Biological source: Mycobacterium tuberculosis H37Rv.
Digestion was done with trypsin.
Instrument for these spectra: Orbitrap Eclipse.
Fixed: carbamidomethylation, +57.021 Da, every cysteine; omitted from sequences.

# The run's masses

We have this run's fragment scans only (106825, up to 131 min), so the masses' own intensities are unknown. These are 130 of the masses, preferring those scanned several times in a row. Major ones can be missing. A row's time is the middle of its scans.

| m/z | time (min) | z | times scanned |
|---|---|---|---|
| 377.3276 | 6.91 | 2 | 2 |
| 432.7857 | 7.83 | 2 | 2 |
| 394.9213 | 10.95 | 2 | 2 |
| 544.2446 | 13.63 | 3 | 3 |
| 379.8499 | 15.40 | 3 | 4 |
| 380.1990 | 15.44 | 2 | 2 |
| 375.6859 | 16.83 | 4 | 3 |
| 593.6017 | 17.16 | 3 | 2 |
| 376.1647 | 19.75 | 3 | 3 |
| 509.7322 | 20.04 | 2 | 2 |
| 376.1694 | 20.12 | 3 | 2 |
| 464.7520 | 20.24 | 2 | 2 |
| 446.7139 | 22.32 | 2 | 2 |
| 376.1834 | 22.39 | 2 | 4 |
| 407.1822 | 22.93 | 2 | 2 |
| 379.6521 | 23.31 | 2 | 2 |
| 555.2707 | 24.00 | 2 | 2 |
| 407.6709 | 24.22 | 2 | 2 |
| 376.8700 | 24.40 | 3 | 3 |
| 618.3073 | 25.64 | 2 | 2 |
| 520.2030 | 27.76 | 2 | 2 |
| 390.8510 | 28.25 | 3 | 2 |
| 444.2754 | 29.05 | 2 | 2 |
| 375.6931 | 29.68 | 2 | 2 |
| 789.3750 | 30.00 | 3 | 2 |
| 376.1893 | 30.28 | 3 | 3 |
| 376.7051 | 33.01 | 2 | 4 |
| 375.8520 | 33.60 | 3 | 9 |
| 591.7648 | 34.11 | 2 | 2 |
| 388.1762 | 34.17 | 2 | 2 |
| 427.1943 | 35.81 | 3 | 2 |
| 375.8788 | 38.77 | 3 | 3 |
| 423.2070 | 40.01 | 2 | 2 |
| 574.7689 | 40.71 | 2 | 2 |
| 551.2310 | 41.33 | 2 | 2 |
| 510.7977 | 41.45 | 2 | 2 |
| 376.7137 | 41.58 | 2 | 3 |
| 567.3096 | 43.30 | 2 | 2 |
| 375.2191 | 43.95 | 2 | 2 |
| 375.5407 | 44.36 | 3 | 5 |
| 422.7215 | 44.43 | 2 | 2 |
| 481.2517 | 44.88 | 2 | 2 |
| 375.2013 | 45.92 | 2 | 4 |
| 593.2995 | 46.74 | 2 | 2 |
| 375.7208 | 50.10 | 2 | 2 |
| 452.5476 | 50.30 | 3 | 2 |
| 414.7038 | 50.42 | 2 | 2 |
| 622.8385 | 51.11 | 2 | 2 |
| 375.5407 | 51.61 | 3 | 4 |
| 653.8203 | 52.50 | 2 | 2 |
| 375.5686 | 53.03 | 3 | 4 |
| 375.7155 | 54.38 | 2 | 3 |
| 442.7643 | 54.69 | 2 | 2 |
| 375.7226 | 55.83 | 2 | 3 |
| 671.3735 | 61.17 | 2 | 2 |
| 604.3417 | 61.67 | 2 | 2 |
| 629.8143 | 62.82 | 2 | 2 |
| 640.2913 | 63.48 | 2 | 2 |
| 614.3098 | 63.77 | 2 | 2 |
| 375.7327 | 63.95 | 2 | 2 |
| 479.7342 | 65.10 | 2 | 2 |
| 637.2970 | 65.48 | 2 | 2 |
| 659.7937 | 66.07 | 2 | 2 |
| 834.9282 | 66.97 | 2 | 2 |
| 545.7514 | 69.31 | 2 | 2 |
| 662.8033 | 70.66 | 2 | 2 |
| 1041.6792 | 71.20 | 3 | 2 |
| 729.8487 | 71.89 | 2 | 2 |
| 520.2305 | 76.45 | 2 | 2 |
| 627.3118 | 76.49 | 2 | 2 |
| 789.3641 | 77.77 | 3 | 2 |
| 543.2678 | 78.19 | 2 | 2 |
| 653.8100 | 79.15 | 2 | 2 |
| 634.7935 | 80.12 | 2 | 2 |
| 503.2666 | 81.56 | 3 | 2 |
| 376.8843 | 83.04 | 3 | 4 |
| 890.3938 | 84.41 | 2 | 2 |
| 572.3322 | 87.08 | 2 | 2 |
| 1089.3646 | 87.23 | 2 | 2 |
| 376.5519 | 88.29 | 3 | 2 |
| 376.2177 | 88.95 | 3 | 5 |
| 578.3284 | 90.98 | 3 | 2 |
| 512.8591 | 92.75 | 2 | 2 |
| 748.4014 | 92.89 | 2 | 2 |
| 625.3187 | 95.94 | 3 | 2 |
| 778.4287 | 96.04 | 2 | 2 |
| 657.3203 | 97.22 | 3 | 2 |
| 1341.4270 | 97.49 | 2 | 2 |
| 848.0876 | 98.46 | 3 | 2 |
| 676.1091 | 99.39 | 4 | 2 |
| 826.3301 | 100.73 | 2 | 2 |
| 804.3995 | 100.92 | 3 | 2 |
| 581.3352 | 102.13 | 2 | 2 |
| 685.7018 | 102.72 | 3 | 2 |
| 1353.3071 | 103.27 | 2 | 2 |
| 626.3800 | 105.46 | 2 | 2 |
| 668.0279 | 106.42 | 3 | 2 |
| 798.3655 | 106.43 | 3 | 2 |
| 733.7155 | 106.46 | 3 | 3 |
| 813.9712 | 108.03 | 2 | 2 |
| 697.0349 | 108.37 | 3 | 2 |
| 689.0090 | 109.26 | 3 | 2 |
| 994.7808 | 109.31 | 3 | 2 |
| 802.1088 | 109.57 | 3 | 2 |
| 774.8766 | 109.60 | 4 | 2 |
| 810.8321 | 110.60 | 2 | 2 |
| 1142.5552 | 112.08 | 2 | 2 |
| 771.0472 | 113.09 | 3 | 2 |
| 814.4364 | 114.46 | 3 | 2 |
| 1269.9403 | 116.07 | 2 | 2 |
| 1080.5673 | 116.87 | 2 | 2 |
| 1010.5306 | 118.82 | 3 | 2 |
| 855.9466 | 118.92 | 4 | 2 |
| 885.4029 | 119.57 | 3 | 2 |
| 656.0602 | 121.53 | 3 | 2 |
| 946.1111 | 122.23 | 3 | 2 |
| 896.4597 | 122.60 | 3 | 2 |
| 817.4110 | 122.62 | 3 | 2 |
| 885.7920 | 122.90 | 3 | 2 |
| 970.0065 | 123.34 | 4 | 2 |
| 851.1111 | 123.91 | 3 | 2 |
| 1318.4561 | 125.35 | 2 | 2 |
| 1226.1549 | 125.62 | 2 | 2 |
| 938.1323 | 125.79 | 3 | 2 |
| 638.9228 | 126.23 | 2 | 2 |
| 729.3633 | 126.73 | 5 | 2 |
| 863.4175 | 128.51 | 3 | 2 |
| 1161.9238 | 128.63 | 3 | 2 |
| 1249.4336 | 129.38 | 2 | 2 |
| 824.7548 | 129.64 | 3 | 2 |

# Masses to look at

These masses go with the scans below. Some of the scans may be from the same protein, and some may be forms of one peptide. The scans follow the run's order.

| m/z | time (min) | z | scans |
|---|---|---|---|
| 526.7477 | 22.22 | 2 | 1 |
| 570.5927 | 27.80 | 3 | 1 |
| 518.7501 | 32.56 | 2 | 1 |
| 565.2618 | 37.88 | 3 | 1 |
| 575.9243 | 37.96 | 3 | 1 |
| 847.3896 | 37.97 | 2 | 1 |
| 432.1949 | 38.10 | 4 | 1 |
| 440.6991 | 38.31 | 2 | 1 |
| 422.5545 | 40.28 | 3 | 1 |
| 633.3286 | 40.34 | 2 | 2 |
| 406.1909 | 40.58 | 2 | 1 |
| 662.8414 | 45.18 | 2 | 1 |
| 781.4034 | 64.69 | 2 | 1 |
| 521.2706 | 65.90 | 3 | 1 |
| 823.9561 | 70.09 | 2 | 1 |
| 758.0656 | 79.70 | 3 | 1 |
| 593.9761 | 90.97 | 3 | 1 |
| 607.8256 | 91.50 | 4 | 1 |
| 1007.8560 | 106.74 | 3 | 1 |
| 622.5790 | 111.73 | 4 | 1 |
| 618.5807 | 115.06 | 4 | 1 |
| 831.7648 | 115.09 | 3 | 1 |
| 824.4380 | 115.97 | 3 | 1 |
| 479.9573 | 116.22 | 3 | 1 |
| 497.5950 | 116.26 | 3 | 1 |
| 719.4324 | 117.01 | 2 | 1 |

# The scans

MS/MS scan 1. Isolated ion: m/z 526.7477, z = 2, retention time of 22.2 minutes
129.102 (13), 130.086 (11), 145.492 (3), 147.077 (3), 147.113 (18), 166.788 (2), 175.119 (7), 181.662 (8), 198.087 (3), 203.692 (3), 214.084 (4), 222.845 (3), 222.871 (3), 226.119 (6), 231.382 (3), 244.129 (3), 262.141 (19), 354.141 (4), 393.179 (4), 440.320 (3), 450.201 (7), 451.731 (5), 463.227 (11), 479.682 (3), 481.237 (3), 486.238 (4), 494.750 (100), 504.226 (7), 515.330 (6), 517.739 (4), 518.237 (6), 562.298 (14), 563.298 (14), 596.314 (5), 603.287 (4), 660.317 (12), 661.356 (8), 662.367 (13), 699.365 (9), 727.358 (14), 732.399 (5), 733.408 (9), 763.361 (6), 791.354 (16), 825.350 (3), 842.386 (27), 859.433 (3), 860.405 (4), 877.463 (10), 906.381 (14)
Candidate sequences:
* RAM[+15.9949]EVGMDK [0.99]
From: Chaperonin GroEL 1 (groEL1, P9WPE9)
Annotation:
y1 147.113
y2 262.141
y3 393.179
y4 450.201
y7 825.350
b4 504.226
b5 603.287
b6 660.317
b7 791.354
b8 906.381
y1-18 129.102
y1-17 130.086
y2-18 244.129
b6-64 596.314
b7-64 727.358
b8-64 842.386
a7 763.361
precursor-64(2+) 494.750
precursor-18(2+) 517.739
precursor-17(2+) 518.237

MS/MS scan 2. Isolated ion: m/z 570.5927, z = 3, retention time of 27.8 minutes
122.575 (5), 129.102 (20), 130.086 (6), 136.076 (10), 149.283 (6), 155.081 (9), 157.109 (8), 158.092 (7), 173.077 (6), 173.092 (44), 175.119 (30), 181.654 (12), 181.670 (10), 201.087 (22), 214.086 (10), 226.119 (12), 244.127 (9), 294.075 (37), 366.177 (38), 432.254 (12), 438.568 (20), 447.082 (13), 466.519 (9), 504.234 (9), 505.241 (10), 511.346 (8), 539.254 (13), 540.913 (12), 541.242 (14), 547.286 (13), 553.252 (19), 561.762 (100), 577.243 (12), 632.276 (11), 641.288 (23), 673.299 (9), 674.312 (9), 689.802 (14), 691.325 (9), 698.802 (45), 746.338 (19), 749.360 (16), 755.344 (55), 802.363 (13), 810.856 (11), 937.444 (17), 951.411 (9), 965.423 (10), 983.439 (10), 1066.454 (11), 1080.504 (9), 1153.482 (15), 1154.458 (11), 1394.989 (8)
Candidate sequences:
* AEIDKSDSDW[+15.9949]DREK [0.90]
From: Chaperonin GroEL 1 (groEL1, P9WPE9)
Annotation:
y3 432.254
y4 547.286
y5 749.360
y7 951.411
y8 1066.454
y9 1153.482
y9(2+) 577.243
y10(2+) 641.288
y11(2+) 698.802
y12(2+) 755.344
b2 201.087
y1-18 129.102
y1-17 130.086
y5-18(2+) 366.177
y10-18(2+) 632.276
y11-18(2+) 689.802
y12-18(2+) 746.338
y13-18(2+) 810.856
a2 173.092
internal DK 244.127

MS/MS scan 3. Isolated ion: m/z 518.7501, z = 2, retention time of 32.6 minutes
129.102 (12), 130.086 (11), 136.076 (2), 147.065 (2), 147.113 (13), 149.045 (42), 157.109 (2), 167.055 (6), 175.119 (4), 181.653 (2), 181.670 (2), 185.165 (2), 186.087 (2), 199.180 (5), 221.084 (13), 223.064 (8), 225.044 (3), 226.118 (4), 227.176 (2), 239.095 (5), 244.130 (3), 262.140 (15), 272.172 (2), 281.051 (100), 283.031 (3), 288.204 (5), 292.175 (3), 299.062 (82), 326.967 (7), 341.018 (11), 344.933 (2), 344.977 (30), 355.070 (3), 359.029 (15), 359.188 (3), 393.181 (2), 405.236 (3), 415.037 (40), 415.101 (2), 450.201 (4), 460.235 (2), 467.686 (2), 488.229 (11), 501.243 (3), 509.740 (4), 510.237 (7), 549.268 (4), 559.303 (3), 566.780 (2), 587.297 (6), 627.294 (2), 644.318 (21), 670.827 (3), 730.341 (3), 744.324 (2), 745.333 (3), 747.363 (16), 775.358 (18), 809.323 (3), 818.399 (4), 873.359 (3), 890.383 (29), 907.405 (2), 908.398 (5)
Relative to scan 1, the neutral mass is about 16.00 Da lighter. The peaks in common include scan 1's y1, y2, y3 and y4. Shifted by that mass: scan 1's b4 to 488.229, b5 to 587.297, b6 to 644.318, b7 to 775.358, b8 to 890.383.
Candidate sequences:
* RAMEVGMDK [0.99]
From: Chaperonin GroEL 1 (groEL1, P9WPE9)
Annotation:
y1 147.113
y2 262.140
y3 393.181
y4 450.201
y5 549.268
b3 359.188
b4 488.229
b5 587.297
b6 644.318
b7 775.358
b8 890.383
y1-18 129.102
y1-17 130.086
y2-18 244.130
b6-17 627.294
b8-17 873.359
a4 460.235
a5 559.303
a7 747.363
precursor-18(2+) 509.740
precursor-17(2+) 510.237

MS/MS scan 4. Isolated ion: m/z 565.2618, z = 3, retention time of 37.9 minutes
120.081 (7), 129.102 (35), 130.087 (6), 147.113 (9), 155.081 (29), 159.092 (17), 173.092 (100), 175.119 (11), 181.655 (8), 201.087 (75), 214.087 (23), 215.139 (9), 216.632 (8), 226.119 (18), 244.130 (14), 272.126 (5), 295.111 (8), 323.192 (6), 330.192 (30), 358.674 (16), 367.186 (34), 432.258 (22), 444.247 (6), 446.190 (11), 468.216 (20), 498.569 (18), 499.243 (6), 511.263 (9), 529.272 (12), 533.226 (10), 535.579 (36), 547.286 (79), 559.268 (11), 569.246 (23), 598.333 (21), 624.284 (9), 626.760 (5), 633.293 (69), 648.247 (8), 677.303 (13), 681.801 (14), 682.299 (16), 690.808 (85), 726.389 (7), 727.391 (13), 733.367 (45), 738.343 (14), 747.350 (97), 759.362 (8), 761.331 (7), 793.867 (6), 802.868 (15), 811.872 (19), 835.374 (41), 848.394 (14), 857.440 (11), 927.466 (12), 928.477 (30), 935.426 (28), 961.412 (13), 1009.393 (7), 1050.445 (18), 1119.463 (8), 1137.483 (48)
Compared with scan 2, this peptide measures about 15.99 Da lighter. The peaks in common include that scan's b2, y3 and y4. Moved by the same mass, divided by the ion's charge: that scan's y5 to 733.367, y7 to 935.426, y8 to 1050.445, y9 to 1137.483, y9(2+) to 569.246.
Candidate sequences:
* AEIDKSDSDWDREK [0.99]
From: Chaperonin GroEL 1 (groEL1, P9WPE9)
Annotation:
y1 147.113
y3 432.258
y3(2+) 216.632
y4 547.286
y5 733.367
y5(2+) 367.186
y6 848.394
y7 935.426
y7(2+) 468.216
y8 1050.445
y9 1137.483
y9(2+) 569.246
y10(2+) 633.293
y11(2+) 690.808
y12(2+) 747.350
y12(3+) 498.569
y13(2+) 811.872
b2 201.087
b9 961.412
y1-18 129.102
y1-17 130.087
y4-18 529.272
y5-17(2+) 358.674
y10-18(2+) 624.284
y11-18(2+) 681.801
y11-17(2+) 682.299
y12-18(2+) 738.343
y13-18(2+) 802.868
a2 173.092
internal DK 244.130
internal IDKS 444.247
internal DKSD 446.190
immonium W 159.092

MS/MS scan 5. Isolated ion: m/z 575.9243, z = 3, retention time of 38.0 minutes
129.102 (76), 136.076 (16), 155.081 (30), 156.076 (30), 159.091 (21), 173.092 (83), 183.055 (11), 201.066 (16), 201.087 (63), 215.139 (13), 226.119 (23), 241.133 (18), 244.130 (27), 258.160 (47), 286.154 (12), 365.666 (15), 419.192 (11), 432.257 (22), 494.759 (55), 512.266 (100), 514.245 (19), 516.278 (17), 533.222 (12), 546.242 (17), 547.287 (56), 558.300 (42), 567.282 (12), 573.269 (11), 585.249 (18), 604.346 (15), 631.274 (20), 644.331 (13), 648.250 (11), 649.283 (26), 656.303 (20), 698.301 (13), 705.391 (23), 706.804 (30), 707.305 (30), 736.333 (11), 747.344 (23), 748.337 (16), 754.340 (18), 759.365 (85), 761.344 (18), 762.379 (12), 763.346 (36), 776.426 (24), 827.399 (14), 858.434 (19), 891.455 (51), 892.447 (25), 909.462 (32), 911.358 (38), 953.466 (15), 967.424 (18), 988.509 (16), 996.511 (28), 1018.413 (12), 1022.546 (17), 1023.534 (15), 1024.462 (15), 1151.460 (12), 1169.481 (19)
Against scan 4, the neutral mass is about 31.99 Da heavier. The peaks in common include that scan's b2, y3 and y4. Shifted by that mass, divided by the ion's charge: scan 4's y7 to 967.424, y9 to 1169.481, y9(2+) to 585.249, y10(2+) to 649.283, y11(2+) to 706.804.
Candidate sequences:
* AEIDKSDSDW[+31.9898]DREK [0.90]
From: Chaperonin GroEL 1 (groEL1, P9WPE9)
Annotation:
y3 432.257
y4 547.287
y7 967.424
y9 1169.481
y9(2+) 585.249
y10(2+) 649.283
y11(2+) 706.804
y12(2+) 763.346
b2 201.087
b6 644.331
b7 759.365
y1-18 129.102
y5-18 747.344
y5-17 748.337
y8-17(2+) 533.222
y9-18 1151.460
y11-17(2+) 698.301
y12-18(2+) 754.340
a2 173.092
immonium W 159.091
y11(2+) 13C 707.305

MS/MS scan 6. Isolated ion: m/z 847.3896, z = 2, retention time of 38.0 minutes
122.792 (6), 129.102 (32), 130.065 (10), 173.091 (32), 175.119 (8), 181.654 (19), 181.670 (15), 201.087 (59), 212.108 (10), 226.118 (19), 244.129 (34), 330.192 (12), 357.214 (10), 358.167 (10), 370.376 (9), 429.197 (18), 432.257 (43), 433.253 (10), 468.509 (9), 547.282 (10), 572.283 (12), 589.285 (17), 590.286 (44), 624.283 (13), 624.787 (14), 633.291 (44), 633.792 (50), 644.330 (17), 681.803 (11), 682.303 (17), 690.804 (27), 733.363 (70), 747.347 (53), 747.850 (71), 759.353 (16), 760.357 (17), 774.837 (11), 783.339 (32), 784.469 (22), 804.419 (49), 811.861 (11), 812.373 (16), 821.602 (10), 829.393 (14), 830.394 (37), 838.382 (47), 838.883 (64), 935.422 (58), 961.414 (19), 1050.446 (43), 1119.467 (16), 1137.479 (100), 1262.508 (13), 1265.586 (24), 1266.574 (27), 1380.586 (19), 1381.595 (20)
Same neutral mass as scan 4, in a different charge state and at about the same time. The peaks in common include scan 4's y5, y7, y8, y9, y10(2+), y11(2+), y12(2+) and y13(2+).
Candidate sequences:
* AEIDKSDSDWDREK [0.99]
From: Chaperonin GroEL 1 (groEL1, P9WPE9)
Annotation:
y3 432.257
y4 547.282
y5 733.363
y7 935.422
y8 1050.446
y9 1137.479
y10 1265.586
y10(2+) 633.291
y11 1380.586
y11(2+) 690.804
y12(2+) 747.347
y13(2+) 811.861
b2 201.087
b4 429.197
b6 644.330
b7 759.353
b9 961.414
b11 1262.508
y1-18 129.102
y9-18 1119.467
y10-18(2+) 624.283
y11-18(2+) 681.803
a2 173.091
precursor-18(2+) 838.382
precursor-17(2+) 838.883
internal DK 244.129
internal IDK 357.214
y10-18(2+) 13C 624.787
y10(2+) 13C 633.792
y11-18(2+) 13C 682.303
y12(2+) 13C 747.850
y11 13C 1381.595

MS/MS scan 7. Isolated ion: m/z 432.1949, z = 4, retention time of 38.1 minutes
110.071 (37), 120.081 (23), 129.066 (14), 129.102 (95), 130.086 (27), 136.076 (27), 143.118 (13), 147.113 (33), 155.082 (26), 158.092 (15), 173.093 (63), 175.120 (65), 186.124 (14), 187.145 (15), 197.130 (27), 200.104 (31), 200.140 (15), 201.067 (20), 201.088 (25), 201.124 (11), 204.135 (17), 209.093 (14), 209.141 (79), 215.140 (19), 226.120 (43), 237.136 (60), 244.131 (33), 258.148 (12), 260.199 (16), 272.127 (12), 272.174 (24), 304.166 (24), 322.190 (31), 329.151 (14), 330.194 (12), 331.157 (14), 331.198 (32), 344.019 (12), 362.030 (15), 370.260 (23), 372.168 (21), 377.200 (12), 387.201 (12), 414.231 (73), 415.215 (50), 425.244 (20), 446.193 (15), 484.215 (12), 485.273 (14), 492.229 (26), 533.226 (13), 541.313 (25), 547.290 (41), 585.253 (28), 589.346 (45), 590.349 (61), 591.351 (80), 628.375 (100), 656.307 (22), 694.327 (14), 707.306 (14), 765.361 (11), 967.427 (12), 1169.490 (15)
Candidate sequences:
* AEIDKSDSDW[+31.9898]DREK [0.40]
From: Chaperonin GroEL 1 (groEL1, P9WPE9), if the peptide is right
Annotation:
y1 147.113
y4 547.290
y5 765.361
y7 967.427
y7(2+) 484.215
y9 1169.490
y9(2+) 585.253
b2 201.088
y1-18 129.102
y1-17 130.086
y2-18 258.148
y8-17(2+) 533.226
a2 173.093

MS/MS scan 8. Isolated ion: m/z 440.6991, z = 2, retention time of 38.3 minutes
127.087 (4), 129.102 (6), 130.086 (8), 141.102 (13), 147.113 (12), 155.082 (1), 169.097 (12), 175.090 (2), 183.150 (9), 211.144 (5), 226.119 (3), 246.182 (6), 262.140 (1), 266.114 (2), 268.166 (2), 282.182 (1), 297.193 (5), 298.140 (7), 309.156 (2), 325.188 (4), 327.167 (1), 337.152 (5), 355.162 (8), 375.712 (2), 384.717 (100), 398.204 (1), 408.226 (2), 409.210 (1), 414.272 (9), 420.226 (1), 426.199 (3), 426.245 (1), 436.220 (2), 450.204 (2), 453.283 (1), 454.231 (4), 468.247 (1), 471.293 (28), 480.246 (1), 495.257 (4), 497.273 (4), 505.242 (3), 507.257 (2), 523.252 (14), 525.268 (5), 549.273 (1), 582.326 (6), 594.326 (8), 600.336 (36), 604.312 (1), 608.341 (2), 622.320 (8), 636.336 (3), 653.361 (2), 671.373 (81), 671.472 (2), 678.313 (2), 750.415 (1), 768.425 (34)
Relative to scan 3, the neutral mass is about 156.10 Da lighter. Shared peaks include scan 3's y1, y2, y4 and y5.
Candidate sequences:
* AMEVGMDK [0.90]
From: Chaperonin GroEL 1 (groEL1, P9WPE9)
Annotation:
y1 147.113
y2 262.140
y4 450.204
y5 549.273
y6 678.313
y1-18 129.102
y1-17 130.086
a2 175.090
Probable co-eluting peptide: LPAEGPAVK, 2+, precursor 441.26. Ions: b2 211.144, y2 246.182, b3 282.182, y4 414.272, b5 468.247, y5 471.293, y6 600.336, b7 636.336, y7 671.373, y8 768.425

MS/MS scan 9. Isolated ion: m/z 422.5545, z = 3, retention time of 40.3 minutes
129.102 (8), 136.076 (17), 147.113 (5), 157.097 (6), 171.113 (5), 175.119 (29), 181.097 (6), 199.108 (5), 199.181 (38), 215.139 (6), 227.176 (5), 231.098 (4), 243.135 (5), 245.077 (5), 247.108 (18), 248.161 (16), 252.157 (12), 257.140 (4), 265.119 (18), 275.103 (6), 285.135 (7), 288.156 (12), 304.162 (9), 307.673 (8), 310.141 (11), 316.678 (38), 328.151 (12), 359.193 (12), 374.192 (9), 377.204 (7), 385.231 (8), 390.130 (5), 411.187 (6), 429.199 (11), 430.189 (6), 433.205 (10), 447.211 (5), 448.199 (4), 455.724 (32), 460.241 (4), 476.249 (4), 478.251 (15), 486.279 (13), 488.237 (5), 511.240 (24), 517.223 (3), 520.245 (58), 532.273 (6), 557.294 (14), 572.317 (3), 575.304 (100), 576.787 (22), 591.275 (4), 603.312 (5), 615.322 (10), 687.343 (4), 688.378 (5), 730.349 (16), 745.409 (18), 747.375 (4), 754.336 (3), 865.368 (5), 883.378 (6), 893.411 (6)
Candidate sequences:
* LIEYDETARR [0.99]
From: Chaperonin GroEL 1 (groEL1, P9WPE9)
Annotation:
y1 175.119
y4(2+) 252.157
y5(2+) 316.678
y6 747.375
y6(2+) 374.192
y7(2+) 455.724
y8(2+) 520.245
y9(2+) 576.787
b2 227.176
y3-17 385.231
y4-17 486.279
y5-17 615.322
y5-18(2+) 307.673
y6-17 730.349
y7-17 893.411
y7-17(2+) 447.211
y8-18(2+) 511.240
a2 199.181
internal IE-28 215.139
internal ET 231.098
internal IE 243.135
internal DE 245.077
immonium Y 136.076
Probable co-eluting peptide: HFYSQAVEER, 3+, precursor 422.54. Ions: b2 285.135, y2 304.162, y3 433.205, b3 448.199, y4 532.273, y5 603.312

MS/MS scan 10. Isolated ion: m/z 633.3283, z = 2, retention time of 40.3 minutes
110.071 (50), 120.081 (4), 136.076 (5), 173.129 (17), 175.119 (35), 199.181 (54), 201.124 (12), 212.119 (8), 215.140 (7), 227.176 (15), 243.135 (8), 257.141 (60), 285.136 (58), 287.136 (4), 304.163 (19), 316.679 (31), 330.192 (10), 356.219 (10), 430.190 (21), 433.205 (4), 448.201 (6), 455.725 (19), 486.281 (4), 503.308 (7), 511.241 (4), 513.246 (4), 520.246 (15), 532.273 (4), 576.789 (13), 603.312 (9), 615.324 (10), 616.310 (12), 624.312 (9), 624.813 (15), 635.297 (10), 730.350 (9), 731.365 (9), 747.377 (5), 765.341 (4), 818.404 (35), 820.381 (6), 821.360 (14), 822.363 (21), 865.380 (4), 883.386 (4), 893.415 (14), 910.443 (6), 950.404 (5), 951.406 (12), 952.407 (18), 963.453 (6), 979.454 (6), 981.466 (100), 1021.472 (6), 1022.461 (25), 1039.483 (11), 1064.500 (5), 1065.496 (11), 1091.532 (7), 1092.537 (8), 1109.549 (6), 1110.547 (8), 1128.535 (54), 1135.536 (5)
Same neutral mass as scan 9, at another charge and at about the same time. Recurring here: that scan's b2, y1, y5(2+), y6, y7(2+), y8(2+) and y9(2+).
Candidate sequences:
* LIEYDETARR [0.99]
From: Chaperonin GroEL 1 (groEL1, P9WPE9)
Annotation:
y1 175.119
y4 503.308
y5(2+) 316.679
y6 747.377
y7 910.443
y7(2+) 455.725
y8 1039.483
y8(2+) 520.246
y9(2+) 576.789
b2 227.176
b3 356.219
b9 1091.532
y4-17 486.281
y5-17 615.324
y6-17 730.350
y7-17 893.415
y8-18 1021.472
y8-17 1022.461
y8-18(2+) 511.241
y9-17 1135.536
a2 199.181
precursor-17(2+) 624.813
immonium Y 136.076
b9 13C 1092.537
Probable co-eluting peptide: HFYSQAVEER, 2+, precursor 633.30. Ions: b2 285.136, y2 304.163, y3 433.205, b3 448.201, y4 532.273, y5 603.312, y7 818.404, y8 981.466, y9 1128.535

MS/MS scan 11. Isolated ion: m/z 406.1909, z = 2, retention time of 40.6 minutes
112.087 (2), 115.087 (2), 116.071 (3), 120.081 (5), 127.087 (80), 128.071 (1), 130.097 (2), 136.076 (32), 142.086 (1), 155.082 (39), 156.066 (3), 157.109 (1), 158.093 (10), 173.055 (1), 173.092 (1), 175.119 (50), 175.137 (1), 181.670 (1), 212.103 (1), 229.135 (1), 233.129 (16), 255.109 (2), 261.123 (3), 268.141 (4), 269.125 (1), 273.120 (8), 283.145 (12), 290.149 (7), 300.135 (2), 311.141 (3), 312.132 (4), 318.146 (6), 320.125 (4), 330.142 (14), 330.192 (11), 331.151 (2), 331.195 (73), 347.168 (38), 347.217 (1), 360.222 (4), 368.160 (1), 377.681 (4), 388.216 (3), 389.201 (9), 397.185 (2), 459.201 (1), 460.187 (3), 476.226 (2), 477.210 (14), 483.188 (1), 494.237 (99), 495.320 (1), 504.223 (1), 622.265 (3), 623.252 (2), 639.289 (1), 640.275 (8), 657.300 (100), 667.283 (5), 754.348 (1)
Candidate sequences:
* GPYFGDR [0.99]
From: Chaperonin GroEL 1 (groEL1, P9WPE9)
Annotation:
y1 175.119
y2 290.149
y3 347.168
y4 494.237
y5 657.300
y6 754.348
y6(2+) 377.681
b2 155.082
b3 318.146
y1-18 157.109
y1-17 158.093
y2-17 273.120
y3-17 330.142
y4-18 476.226
y4-17 477.210
y5-18 639.289
y5-17 640.275
b3-18 300.135
b5-18 504.223
a2 127.087
precursor-18(2+) 397.185
internal GD 173.055
internal PY-28 233.129
internal PY 261.123
internal YF-28 283.145
internal YF 311.141
internal FGD 320.125
internal YFG 368.160
internal YFGD 483.188
immonium R-17 112.087
immonium F 120.081
immonium Y 136.076

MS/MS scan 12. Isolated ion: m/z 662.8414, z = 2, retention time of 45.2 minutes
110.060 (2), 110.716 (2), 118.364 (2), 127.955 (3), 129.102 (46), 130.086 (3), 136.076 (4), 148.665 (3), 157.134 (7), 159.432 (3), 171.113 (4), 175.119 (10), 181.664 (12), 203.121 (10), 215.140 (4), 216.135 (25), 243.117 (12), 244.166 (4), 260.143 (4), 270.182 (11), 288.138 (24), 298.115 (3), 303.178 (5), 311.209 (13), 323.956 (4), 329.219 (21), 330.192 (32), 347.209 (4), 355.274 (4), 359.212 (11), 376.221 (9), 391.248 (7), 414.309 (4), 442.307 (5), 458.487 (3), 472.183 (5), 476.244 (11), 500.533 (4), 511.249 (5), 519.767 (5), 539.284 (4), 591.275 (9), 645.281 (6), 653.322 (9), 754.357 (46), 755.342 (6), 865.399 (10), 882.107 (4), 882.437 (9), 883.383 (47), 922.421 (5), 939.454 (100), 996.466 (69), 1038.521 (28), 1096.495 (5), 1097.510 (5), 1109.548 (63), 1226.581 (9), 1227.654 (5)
Candidate sequences:
* SKLIEYDETAR [0.99]
From: Chaperonin GroEL 1 (groEL1, P9WPE9)
Annotation:
y1 175.119
y3 347.209
y4 476.244
y5 591.275
y7 883.383
y8 996.466
y9 1109.548
b2 216.135
b3 329.219
b4 442.307
b3-18 311.209
a4 414.309
internal KLI 355.274
immonium Y 136.076
Probable co-eluting peptide: VGMVGQTNYSAAK, 2+, precursor 663.33. Ions: b3 288.138, y4 376.221, y5 539.284, y6 653.322, y8 882.437, y9 939.454, y10 1038.521, y12 1226.581

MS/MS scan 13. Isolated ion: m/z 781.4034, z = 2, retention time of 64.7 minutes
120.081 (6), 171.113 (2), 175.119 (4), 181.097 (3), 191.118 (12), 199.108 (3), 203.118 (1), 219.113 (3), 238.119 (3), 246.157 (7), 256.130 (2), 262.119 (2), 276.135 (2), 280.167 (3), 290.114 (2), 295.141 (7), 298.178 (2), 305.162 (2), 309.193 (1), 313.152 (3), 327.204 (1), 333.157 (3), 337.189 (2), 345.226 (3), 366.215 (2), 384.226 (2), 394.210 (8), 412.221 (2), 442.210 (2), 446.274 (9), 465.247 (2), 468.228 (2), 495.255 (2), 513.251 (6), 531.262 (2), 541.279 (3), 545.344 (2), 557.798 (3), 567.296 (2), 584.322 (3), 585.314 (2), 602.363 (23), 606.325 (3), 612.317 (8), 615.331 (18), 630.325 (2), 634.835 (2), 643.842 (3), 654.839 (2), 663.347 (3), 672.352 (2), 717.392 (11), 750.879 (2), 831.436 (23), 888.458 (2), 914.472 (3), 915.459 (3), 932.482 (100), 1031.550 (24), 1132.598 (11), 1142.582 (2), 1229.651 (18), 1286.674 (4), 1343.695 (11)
Candidate sequences:
* AFGGPTVTNDGVTVAR [0.99]
From: Chaperonin GroEL 1 (groEL1, P9WPE9)
Annotation:
y1 175.119
y2 246.157
y3 345.226
y4 446.274
y5 545.344
y6 602.363
y7 717.392
y8 831.436
y9 932.482
y10 1031.550
y11 1132.598
y12 1229.651
y12(2+) 615.331
y13 1286.674
y13(2+) 643.842
y14 1343.695
y14(2+) 672.352
b2 219.113
b3 276.135
b4 333.157
b6 531.262
b7 630.325
y9-18 914.472
y9-17 915.459
y11-18(2+) 557.798
y12-18(2+) 606.325
y13-18(2+) 634.835
y14-18(2+) 663.347
b6-18 513.251
b7-18 612.317
a2 191.118
a4 305.162
internal VA 171.113
internal PT-18 181.097
internal PT 199.108
internal GPT-18 238.119
internal GPT 256.130
internal FGG 262.119
internal PTV-18 280.167
internal PTV 298.178
internal GGPT 313.152
immonium F 120.081

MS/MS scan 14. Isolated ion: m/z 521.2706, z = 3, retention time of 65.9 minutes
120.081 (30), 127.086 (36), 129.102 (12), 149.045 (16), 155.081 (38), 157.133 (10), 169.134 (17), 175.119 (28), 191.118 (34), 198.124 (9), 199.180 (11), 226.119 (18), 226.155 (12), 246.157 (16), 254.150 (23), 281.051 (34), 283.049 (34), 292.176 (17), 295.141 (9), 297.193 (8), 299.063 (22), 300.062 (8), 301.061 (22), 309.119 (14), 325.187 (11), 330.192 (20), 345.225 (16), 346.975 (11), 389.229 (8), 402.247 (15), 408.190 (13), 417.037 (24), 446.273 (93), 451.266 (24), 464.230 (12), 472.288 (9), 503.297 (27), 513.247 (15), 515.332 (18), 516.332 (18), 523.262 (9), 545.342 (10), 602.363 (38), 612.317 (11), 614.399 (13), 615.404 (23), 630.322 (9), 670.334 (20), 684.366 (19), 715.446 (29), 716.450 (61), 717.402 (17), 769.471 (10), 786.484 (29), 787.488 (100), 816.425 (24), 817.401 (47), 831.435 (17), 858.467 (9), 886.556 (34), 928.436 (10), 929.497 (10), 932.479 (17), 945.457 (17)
Same neutral mass as scan 13, in a different charge state. The peaks in common include scan 13's y1, y2, y3, y4, y5, y6, y8 and y9.
Candidate sequences:
* AFGGPTVTNDGVTVAR [0.99]
From: Chaperonin GroEL 1 (groEL1, P9WPE9)
Annotation:
y1 175.119
y2 246.157
y3 345.225
y4 446.273
y5 545.342
y6 602.363
y8 831.435
y9 932.479
b7 630.322
b6-18 513.247
b7-18 612.317
a2 191.118
immonium F 120.081
Probable co-eluting peptide: GPVATVLVQR, 2+, precursor 520.32. Ions: b2 155.081, b3 254.150, b4 325.187, y3 402.247, y4 515.332, y5 614.399, y6 715.446, y7 786.484

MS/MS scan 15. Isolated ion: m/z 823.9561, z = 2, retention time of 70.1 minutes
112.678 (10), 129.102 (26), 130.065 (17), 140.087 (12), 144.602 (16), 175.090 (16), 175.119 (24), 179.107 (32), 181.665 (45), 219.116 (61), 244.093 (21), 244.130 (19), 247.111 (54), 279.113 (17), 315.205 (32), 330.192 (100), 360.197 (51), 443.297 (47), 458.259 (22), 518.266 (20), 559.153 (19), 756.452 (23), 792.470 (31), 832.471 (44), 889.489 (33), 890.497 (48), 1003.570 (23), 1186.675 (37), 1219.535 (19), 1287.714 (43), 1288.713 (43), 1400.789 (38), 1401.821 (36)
Candidate sequences:
* M[+15.9949]VLTTETVVVDKPAK [0.90]
From: Chaperonin GroEL 1 (groEL1, P9WPE9)
Annotation:
y3 315.205
y4 443.297
y7 756.452
y11 1186.675
y12 1287.714
y13 1400.789
b2 247.111
b3 360.197
y1-18 129.102
a2 219.116
y12 13C 1288.713

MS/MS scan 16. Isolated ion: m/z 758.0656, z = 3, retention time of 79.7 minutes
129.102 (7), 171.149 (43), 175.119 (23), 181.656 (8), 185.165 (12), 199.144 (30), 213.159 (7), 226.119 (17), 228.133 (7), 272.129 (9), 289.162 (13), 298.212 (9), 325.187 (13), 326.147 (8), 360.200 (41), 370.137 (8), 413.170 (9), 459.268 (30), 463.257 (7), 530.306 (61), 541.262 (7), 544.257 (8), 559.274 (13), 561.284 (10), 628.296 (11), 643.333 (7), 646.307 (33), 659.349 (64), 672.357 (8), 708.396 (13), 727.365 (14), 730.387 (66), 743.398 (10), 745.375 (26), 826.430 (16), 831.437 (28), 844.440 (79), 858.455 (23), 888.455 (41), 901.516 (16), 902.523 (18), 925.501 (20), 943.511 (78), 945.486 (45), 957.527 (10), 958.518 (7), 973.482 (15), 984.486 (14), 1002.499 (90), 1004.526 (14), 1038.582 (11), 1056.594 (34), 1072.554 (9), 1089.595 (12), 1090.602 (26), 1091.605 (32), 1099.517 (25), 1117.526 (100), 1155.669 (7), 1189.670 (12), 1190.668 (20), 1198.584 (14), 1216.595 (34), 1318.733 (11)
Candidate sequences:
* VVVSKDDTVIVDGGGTAEAVANR [0.99]
From: Chaperonin GroEL 1 (groEL1, P9WPE9)
Annotation:
y1 175.119
y2 289.162
y3 360.200
y4 459.268
y5 530.306
y6 659.349
y7 730.387
y8 831.437
y9 888.455
y10 945.486
y11 1002.499
y12 1117.526
y13 1216.595
b2 199.144
b3 298.212
b7 743.398
b8 844.440
b9 943.511
b10 1056.594
b11 1155.669
y11-18 984.486
y12-18 1099.517
y13-18 1198.584
b8-18 826.430
b9-18 925.501
b9-18(2+) 463.257
b10-18 1038.582
a2 171.149
internal VI-28 185.165
internal VI 213.159

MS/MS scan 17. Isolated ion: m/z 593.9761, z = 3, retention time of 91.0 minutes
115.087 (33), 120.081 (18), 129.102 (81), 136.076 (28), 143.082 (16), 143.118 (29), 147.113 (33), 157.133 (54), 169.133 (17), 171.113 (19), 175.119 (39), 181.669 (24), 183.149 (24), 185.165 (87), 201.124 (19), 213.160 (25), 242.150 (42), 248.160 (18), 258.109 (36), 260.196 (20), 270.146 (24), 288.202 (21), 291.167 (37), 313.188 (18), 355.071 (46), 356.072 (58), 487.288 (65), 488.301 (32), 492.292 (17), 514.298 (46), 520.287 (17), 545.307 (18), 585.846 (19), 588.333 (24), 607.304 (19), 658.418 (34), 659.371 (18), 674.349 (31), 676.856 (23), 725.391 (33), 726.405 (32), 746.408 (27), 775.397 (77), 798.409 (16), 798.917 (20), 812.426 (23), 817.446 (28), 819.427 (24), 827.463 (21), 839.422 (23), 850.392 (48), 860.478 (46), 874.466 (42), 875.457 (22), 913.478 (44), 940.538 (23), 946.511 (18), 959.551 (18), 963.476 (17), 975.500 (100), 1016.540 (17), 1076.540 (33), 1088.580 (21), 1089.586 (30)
Candidate sequences:
* AADAVSEALLASATPVSGK with a sodium ion in place of a proton (+21.982 Da) (unlocalised) [0.90]
From: Chaperonin GroEL 1 (groEL1, P9WPE9)
Annotation:
y1 147.113
y3 291.167
y5 487.288
y6 588.333
y7 659.371
y8 746.408
y9 817.446
y14(2+) 676.856
y17(2+) 819.427
b2 143.082
b3 258.109
b9 850.392
b10 963.476
y1-18 129.102
a2 115.087
internal ATP 270.146

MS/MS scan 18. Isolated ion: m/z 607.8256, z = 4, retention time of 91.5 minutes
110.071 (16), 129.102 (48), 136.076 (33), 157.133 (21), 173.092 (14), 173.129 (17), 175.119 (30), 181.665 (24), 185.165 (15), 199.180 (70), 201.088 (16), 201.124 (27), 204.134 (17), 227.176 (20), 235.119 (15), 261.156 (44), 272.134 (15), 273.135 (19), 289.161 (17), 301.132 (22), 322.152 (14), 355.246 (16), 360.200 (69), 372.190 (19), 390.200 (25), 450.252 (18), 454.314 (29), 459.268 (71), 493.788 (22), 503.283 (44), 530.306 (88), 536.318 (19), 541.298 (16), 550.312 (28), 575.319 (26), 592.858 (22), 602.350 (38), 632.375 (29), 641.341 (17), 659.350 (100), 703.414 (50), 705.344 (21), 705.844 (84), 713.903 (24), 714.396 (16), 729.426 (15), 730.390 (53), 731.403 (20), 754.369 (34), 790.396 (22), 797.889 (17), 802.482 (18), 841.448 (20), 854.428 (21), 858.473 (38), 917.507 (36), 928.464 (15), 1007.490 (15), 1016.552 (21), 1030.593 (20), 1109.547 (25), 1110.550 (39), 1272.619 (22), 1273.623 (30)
Compared with scan 16, this peptide measures about 156.10 Da heavier. Recurring here: scan 16's y1, y2, y3, y4, y5, y6 and y7. Shifted by that mass: that scan's b2 to 355.246 (b3 here), b3 to 454.314 (b4 here).
Candidate sequences:
* RVVVSKDDTVIVDGGGTAEAVANR [0.99]
From: Chaperonin GroEL 1 (groEL1, P9WPE9)
Annotation:
y1 175.119
y2 289.161
y3 360.200
y4 459.268
y5 530.306
y6 659.350
y7 730.390
b3 355.246
b4 454.314
b8(2+) 450.252
b10(2+) 550.312
b13(2+) 713.903
y2-17 272.134
y6-18 641.341
b17-17(2+) 841.448
Probable co-eluting peptide: ILSPHYSEYQVLEGGK, 3+, precursor 607.31. Ions: y2 204.134, b2 227.176, y3 261.156, y4 390.200, y5 503.283, y6 602.350, y10 1109.547, y11 1272.619

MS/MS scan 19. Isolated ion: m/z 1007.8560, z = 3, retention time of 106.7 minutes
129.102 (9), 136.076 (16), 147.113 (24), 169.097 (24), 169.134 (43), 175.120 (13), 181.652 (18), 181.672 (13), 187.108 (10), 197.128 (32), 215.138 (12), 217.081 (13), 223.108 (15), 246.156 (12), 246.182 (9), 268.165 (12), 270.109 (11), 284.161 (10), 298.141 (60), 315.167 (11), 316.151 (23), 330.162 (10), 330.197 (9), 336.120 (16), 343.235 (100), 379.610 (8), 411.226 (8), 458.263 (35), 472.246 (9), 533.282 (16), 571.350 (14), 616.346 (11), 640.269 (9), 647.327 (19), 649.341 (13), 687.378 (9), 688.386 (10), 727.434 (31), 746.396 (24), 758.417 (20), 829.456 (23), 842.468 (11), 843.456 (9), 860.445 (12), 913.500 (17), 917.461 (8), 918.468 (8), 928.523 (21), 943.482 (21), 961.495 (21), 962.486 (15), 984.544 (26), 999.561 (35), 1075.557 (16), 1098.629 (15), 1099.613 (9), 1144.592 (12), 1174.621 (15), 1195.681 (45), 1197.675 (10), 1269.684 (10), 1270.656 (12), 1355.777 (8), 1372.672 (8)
Candidate sequences:
* VSELPAGHGLNVNTLSYGDLAADGVIDPVK [0.99]
From: Chaperonin GroEL 1 (groEL1, P9WPE9)
Annotation:
y1 147.113
y2 246.182
y3 343.235
y4 458.263
y5 571.350
y7 727.434
y8 842.468
y9 913.500
y10 984.544
y13 1269.684
b2 187.108
b3 316.151
b11 1075.557
b12 1174.621
y1-18 129.102
b2-18 169.097
b3-18 298.141
b4-18 411.226
b10-18(2+) 472.246
b13-18 1270.656
b14-17 1372.672
internal PV-28 169.134
internal PV 197.128
internal TL 215.138
internal SE 217.081
internal VNT 315.167
internal YGD 336.120
internal PAGHGL 533.282
immonium Y 136.076
Probable co-eluting peptide: AGVPVFAPHPGASPESGPGDPVAVAAAGLAEAR, 3+, precursor 1008.19. Ions: y1 175.120, y2 246.156, y6 616.346, y7 687.378, y8 758.417, y9 829.456, y10 928.523, y11 999.561, y12 1098.629, y13 1195.681

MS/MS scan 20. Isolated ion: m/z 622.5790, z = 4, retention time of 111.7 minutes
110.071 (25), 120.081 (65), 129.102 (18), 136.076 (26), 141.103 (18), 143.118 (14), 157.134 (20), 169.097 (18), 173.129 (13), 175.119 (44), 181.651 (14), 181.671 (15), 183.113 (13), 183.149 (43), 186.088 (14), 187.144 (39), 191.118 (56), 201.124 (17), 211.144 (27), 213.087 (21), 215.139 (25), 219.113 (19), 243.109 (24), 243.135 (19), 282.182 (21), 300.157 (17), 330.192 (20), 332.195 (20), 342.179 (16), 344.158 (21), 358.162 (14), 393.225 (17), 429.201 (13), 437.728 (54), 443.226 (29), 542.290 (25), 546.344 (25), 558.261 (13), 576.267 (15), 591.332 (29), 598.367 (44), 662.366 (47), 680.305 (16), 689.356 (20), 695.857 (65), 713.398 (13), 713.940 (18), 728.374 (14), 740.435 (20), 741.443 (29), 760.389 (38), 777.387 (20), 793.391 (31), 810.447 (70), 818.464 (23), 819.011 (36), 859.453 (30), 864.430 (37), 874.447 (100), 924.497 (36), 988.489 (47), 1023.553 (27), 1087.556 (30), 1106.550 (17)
Candidate sequences:
* AFLEDLAVVTGGQVVNPDAGM[+15.9949]VLR [0.99]
From: Chaperonin GroEL 1 (groEL1, P9WPE9)
Annotation:
y1 175.119
y5 591.332
y6 662.366
y7 777.387
y8 874.447
y8(2+) 437.728
y9 988.489
y10 1087.556
b2 219.113
b3 332.195
b5 576.267
b6 689.356
b7 760.389
b8 859.453
y6-64 598.367
y7-64 713.398
y8-64 810.447
y9-64 924.497
y10-64 1023.553
b4-18 443.226
b5-18 558.261
a2 191.118
internal GGQ 243.109
internal DLA 300.157
internal GGQV 342.179
internal TGGQ 344.158
internal LED 358.162
internal EDLA 429.201
immonium F 120.081

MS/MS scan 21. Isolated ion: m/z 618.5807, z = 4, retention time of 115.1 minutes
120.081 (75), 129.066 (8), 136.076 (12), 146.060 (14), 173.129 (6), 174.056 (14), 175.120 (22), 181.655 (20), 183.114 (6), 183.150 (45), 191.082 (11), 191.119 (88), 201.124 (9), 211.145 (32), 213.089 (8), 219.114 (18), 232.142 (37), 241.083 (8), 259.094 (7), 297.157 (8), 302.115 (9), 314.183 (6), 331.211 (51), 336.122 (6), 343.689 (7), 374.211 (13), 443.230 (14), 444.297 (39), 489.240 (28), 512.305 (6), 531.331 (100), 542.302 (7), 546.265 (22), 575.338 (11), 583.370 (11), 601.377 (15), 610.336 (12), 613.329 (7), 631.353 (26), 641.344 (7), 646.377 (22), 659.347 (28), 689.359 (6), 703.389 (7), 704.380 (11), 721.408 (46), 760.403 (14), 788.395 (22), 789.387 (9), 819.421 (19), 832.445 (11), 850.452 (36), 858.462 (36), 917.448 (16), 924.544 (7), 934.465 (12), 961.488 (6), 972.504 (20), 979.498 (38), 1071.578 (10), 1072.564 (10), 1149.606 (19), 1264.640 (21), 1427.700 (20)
Relative to scan 20, the neutral mass is about 15.99 Da lighter. Shared peaks include scan 20's b2, b6, b7 and y1. Moved by the same mass: scan 20's y5 to 575.338, y6 to 646.377, y8 to 858.462, y9 to 972.504, y10 to 1071.578.
Candidate sequences:
* AFLEDLAVVTGGQVVNPDAGMVLR [0.85]
From: Chaperonin GroEL 1 (groEL1, P9WPE9)
Annotation:
y1 175.120
y5 575.338
y6 646.377
y8 858.462
y9 972.504
y10 1071.578
b2 219.114
b6 689.359
b7 760.403
y12-17(2+) 641.344
b3-18 314.183
b4-18 443.230
a2 191.119
immonium F 120.081

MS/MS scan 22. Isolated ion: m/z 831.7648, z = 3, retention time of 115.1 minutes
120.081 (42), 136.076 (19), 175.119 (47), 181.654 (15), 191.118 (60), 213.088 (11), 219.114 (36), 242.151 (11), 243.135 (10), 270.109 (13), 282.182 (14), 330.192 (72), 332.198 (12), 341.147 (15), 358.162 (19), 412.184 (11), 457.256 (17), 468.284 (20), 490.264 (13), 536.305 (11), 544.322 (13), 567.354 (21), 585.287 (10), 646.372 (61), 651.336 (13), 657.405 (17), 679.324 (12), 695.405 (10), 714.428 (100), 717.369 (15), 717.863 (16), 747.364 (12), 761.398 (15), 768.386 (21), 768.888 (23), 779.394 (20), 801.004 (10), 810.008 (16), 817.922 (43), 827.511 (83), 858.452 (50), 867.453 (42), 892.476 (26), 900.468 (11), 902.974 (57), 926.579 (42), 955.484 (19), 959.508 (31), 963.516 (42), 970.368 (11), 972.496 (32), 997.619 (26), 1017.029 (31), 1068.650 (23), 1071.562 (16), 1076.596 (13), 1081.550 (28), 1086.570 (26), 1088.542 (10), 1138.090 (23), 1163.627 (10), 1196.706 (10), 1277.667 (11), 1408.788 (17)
Candidate sequences: not identified

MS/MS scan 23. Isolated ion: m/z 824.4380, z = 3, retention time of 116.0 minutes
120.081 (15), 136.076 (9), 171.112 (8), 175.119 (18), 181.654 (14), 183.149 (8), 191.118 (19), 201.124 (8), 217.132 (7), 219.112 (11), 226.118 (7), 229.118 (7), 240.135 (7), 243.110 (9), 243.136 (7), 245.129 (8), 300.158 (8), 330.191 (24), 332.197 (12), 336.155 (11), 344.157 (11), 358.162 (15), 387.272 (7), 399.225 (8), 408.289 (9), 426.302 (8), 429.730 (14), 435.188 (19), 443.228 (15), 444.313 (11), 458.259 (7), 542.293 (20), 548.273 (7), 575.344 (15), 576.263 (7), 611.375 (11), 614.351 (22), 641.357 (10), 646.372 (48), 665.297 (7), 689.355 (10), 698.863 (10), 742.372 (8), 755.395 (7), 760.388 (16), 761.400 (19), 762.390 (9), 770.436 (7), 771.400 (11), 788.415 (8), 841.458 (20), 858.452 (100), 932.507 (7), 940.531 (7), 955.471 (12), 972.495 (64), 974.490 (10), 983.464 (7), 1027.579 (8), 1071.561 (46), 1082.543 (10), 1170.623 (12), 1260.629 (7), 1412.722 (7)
Same neutral mass as scan 21, at another charge. Recurring here: scan 21's b2, b6, b7, y1, y6, y8, y9 and y10.
Candidate sequences:
* AFLEDLAVVTGGQVVNPDAGMVLR [0.99]
From: Chaperonin GroEL 1 (groEL1, P9WPE9)
Annotation:
y1 175.119
y3 387.272
y6 646.372
y7 761.400
y8 858.452
y8(2+) 429.730
y9 972.495
y10 1071.561
y11 1170.623
y14 1412.722
b2 219.112
b3 332.197
b5 576.263
b6 689.355
b7 760.388
y9-17 955.471
b4-18 443.228
b7-18 742.372
b8-18 841.458
a2 191.118
a5 548.273
internal AV 171.112
internal VT 201.124
internal DL 229.118
internal GGQ 243.110
internal LE 243.136
internal DLA 300.158
internal TGGQ 344.157
internal LED 358.162
internal DLAV 399.225
immonium F 120.081

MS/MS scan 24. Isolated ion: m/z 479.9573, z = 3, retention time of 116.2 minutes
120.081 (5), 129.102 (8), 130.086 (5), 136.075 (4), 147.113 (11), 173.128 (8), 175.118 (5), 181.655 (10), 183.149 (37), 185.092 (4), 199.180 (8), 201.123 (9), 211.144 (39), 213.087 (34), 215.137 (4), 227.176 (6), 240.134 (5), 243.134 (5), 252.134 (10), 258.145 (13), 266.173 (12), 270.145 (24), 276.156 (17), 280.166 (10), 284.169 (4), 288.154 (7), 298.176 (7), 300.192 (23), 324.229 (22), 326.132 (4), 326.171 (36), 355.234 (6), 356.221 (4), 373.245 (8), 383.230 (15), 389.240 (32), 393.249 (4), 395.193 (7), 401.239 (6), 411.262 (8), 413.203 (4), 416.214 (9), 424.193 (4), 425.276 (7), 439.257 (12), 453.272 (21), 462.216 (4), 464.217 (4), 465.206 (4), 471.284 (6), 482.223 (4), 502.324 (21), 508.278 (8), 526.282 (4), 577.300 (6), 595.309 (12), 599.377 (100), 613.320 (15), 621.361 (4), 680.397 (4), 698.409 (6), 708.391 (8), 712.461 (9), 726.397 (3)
Candidate sequences:
* ISSLPDLLPLLEK [0.99]
From: Chaperonin GroEL 1 (groEL1, P9WPE9)
Annotation:
y1 147.113
y2 276.156
y3 389.240
y4 502.324
y5 599.377
y5(2+) 300.192
y6 712.461
b2 201.123
b3 288.154
b4 401.239
b6 613.320
b7 726.397
y1-18 129.102
y1-17 130.086
y2-18 258.145
b3-18 270.145
b4-18 383.230
b6-18 595.309
b7-18 708.391
a2 173.128
a4 373.245
a7 698.409
internal LP-28 183.149
internal PD-28 185.092
internal LL-28 199.180
internal LP 211.144
internal PD 213.087
internal LE-28 215.137
internal LL 227.176
internal LE 243.134
internal SLP-18 280.166
internal SLP 298.176
internal LLP 324.229
internal LPD 326.171
internal LLE 356.221
internal SLPD 413.203
internal LPDL 439.257
internal PLLE 453.272

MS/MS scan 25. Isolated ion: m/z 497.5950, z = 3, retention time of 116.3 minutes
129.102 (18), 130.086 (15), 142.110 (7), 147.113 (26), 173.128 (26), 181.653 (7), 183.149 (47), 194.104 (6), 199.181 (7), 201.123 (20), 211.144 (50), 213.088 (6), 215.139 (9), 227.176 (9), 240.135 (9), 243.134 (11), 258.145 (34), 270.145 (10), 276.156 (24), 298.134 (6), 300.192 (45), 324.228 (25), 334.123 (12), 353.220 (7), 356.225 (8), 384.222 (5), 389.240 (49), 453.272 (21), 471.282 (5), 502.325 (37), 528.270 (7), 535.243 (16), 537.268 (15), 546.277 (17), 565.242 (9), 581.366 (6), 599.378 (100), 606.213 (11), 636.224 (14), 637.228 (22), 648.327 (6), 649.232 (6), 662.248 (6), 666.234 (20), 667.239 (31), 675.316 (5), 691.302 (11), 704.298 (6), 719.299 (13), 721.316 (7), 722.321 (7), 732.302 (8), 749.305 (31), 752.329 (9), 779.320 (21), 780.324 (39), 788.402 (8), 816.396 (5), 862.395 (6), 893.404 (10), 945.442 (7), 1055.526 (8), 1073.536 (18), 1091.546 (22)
Against scan 24, the neutral mass is about 52.91 Da heavier. Shared peaks include that scan's b2, y1, y2, y3, y4, y5 and y5(2+). Shifted by that mass: scan 24's b6 to 666.234, b7 to 779.320.
Candidate sequences:
* ISSLPDLLPLLEK plus an iron(III) ion in place of three protons (+52.911 Da), site not determined [0.90]
From: Chaperonin GroEL 1 (groEL1, P9WPE9)
Annotation:
y1 147.113
y2 276.156
y3 389.240
y4 502.325
y5 599.378
y5(2+) 300.192
b2 201.123
b6 666.234
b7 779.320
y1-18 129.102
y1-17 130.086
y2-18 258.145
y5-18 581.366
b3-18 270.145
a2 173.128
internal LP-28 183.149
internal LL-28 199.181
internal LP 211.144
internal LE-28 215.139
internal LL 227.176
internal LE 243.134
internal LLP 324.228
internal PLLE 453.272

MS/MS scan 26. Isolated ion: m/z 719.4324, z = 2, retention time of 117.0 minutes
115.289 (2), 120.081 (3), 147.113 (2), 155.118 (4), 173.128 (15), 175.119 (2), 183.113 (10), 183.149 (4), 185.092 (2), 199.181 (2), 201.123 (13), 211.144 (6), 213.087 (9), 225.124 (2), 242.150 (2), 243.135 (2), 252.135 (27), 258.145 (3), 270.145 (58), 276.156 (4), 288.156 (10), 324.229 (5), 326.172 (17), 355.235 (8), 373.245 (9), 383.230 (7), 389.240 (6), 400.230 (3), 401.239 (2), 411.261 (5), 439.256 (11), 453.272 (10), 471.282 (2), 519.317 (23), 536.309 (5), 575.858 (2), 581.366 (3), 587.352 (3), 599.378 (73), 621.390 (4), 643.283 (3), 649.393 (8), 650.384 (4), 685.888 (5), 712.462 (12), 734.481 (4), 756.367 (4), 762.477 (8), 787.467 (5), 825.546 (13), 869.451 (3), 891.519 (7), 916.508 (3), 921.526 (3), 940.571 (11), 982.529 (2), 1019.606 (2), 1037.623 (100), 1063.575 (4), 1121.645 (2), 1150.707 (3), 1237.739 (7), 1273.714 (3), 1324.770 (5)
The same neutral mass as scan 24, at another charge. The peaks in common include that scan's b2, b3, b4, y1, y2, y3, y5 and y6.
Candidate sequences:
* ISSLPDLLPLLEK [0.99]
From: Chaperonin GroEL 1 (groEL1, P9WPE9)
Annotation:
y1 147.113
y2 276.156
y3 389.240
y5 599.378
y6 712.462
y7 825.546
y8 940.571
y9 1037.623
y9(2+) 519.317
y10 1150.707
y10(2+) 575.858
y11 1237.739
y12 1324.770
b2 201.123
b3 288.156
b4 401.239
y2-18 258.145
y5-18 581.366
y9-18 1019.606
b2-18 183.113
b3-18 270.145
b4-18 383.230
a2 173.128
a4 373.245
internal LP-28 183.149
internal PD-28 185.092
internal LP 211.144
internal PD 213.087
internal LE-18 225.124
internal LE 243.135
internal LLP 324.229
internal LPD 326.172
internal LPDL 439.256
internal PLLE 453.272
internal PDLLP 536.309
internal PDLLPL 649.393

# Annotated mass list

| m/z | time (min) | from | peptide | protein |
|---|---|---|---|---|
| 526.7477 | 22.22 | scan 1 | RAM[+15.9949]EVGMDK | groEL1 |
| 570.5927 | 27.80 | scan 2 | AEIDKSDSDW[+15.9949]DREK | groEL1 |
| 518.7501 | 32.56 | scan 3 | RAMEVGMDK | groEL1 |
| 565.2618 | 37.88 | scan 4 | AEIDKSDSDWDREK | groEL1 |
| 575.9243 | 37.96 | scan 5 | AEIDKSDSDW[+31.9898]DREK | groEL1 |
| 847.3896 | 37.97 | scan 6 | AEIDKSDSDWDREK | groEL1 |
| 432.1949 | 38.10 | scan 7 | AEIDKSDSDW[+31.9898]DREK (only a guess) | groEL1, if the peptide is right |
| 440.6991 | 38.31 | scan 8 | AMEVGMDK | groEL1 |
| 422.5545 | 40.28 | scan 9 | LIEYDETARR | groEL1 |
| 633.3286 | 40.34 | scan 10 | LIEYDETARR | groEL1 |
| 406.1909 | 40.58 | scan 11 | GPYFGDR | groEL1 |
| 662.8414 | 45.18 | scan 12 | SKLIEYDETAR | groEL1 |
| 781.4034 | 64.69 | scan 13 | AFGGPTVTNDGVTVAR | groEL1 |
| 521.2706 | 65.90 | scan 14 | AFGGPTVTNDGVTVAR | groEL1 |
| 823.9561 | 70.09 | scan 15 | M[+15.9949]VLTTETVVVDKPAK | groEL1 |
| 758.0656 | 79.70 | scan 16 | VVVSKDDTVIVDGGGTAEAVANR | groEL1 |
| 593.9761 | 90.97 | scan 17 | AADAVSEALLASATPVSGK, carrying a sodium ion in place of a proton (+21.982 Da) at an undetermined site | groEL1 |
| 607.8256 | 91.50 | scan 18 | RVVVSKDDTVIVDGGGTAEAVANR | groEL1 |
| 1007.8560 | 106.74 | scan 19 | VSELPAGHGLNVNTLSYGDLAADGVIDPVK | groEL1 |
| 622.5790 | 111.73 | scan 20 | AFLEDLAVVTGGQVVNPDAGM[+15.9949]VLR | groEL1 |
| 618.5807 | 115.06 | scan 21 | AFLEDLAVVTGGQVVNPDAGMVLR | groEL1 |
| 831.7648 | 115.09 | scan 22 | unknown | - |
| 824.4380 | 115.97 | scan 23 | AFLEDLAVVTGGQVVNPDAGMVLR | groEL1 |
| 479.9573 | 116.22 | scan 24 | ISSLPDLLPLLEK | groEL1 |
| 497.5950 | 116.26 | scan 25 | ISSLPDLLPLLEK, carrying an iron(III) ion in place of three protons (+52.911 Da) at an undetermined site | groEL1 |
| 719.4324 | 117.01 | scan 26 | ISSLPDLLPLLEK | groEL1 |

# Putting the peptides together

- Scans 1, 2, 3, 4, 5, 6, 8, 9, 10, 11, 12, 13, 14, 15, 16, 17, 18, 19, 20, 21, 23, 24, 25 and 26: 14 peptides of Chaperonin GroEL 1 (groEL1, P9WPE9). These scans cover residues 2-21, 42-57, 122-140, 225-237, 276-282, 285-308, 320-343, 349-362, 469-498 and 513-527 of its 539 residues. Scan 7 may belong here too.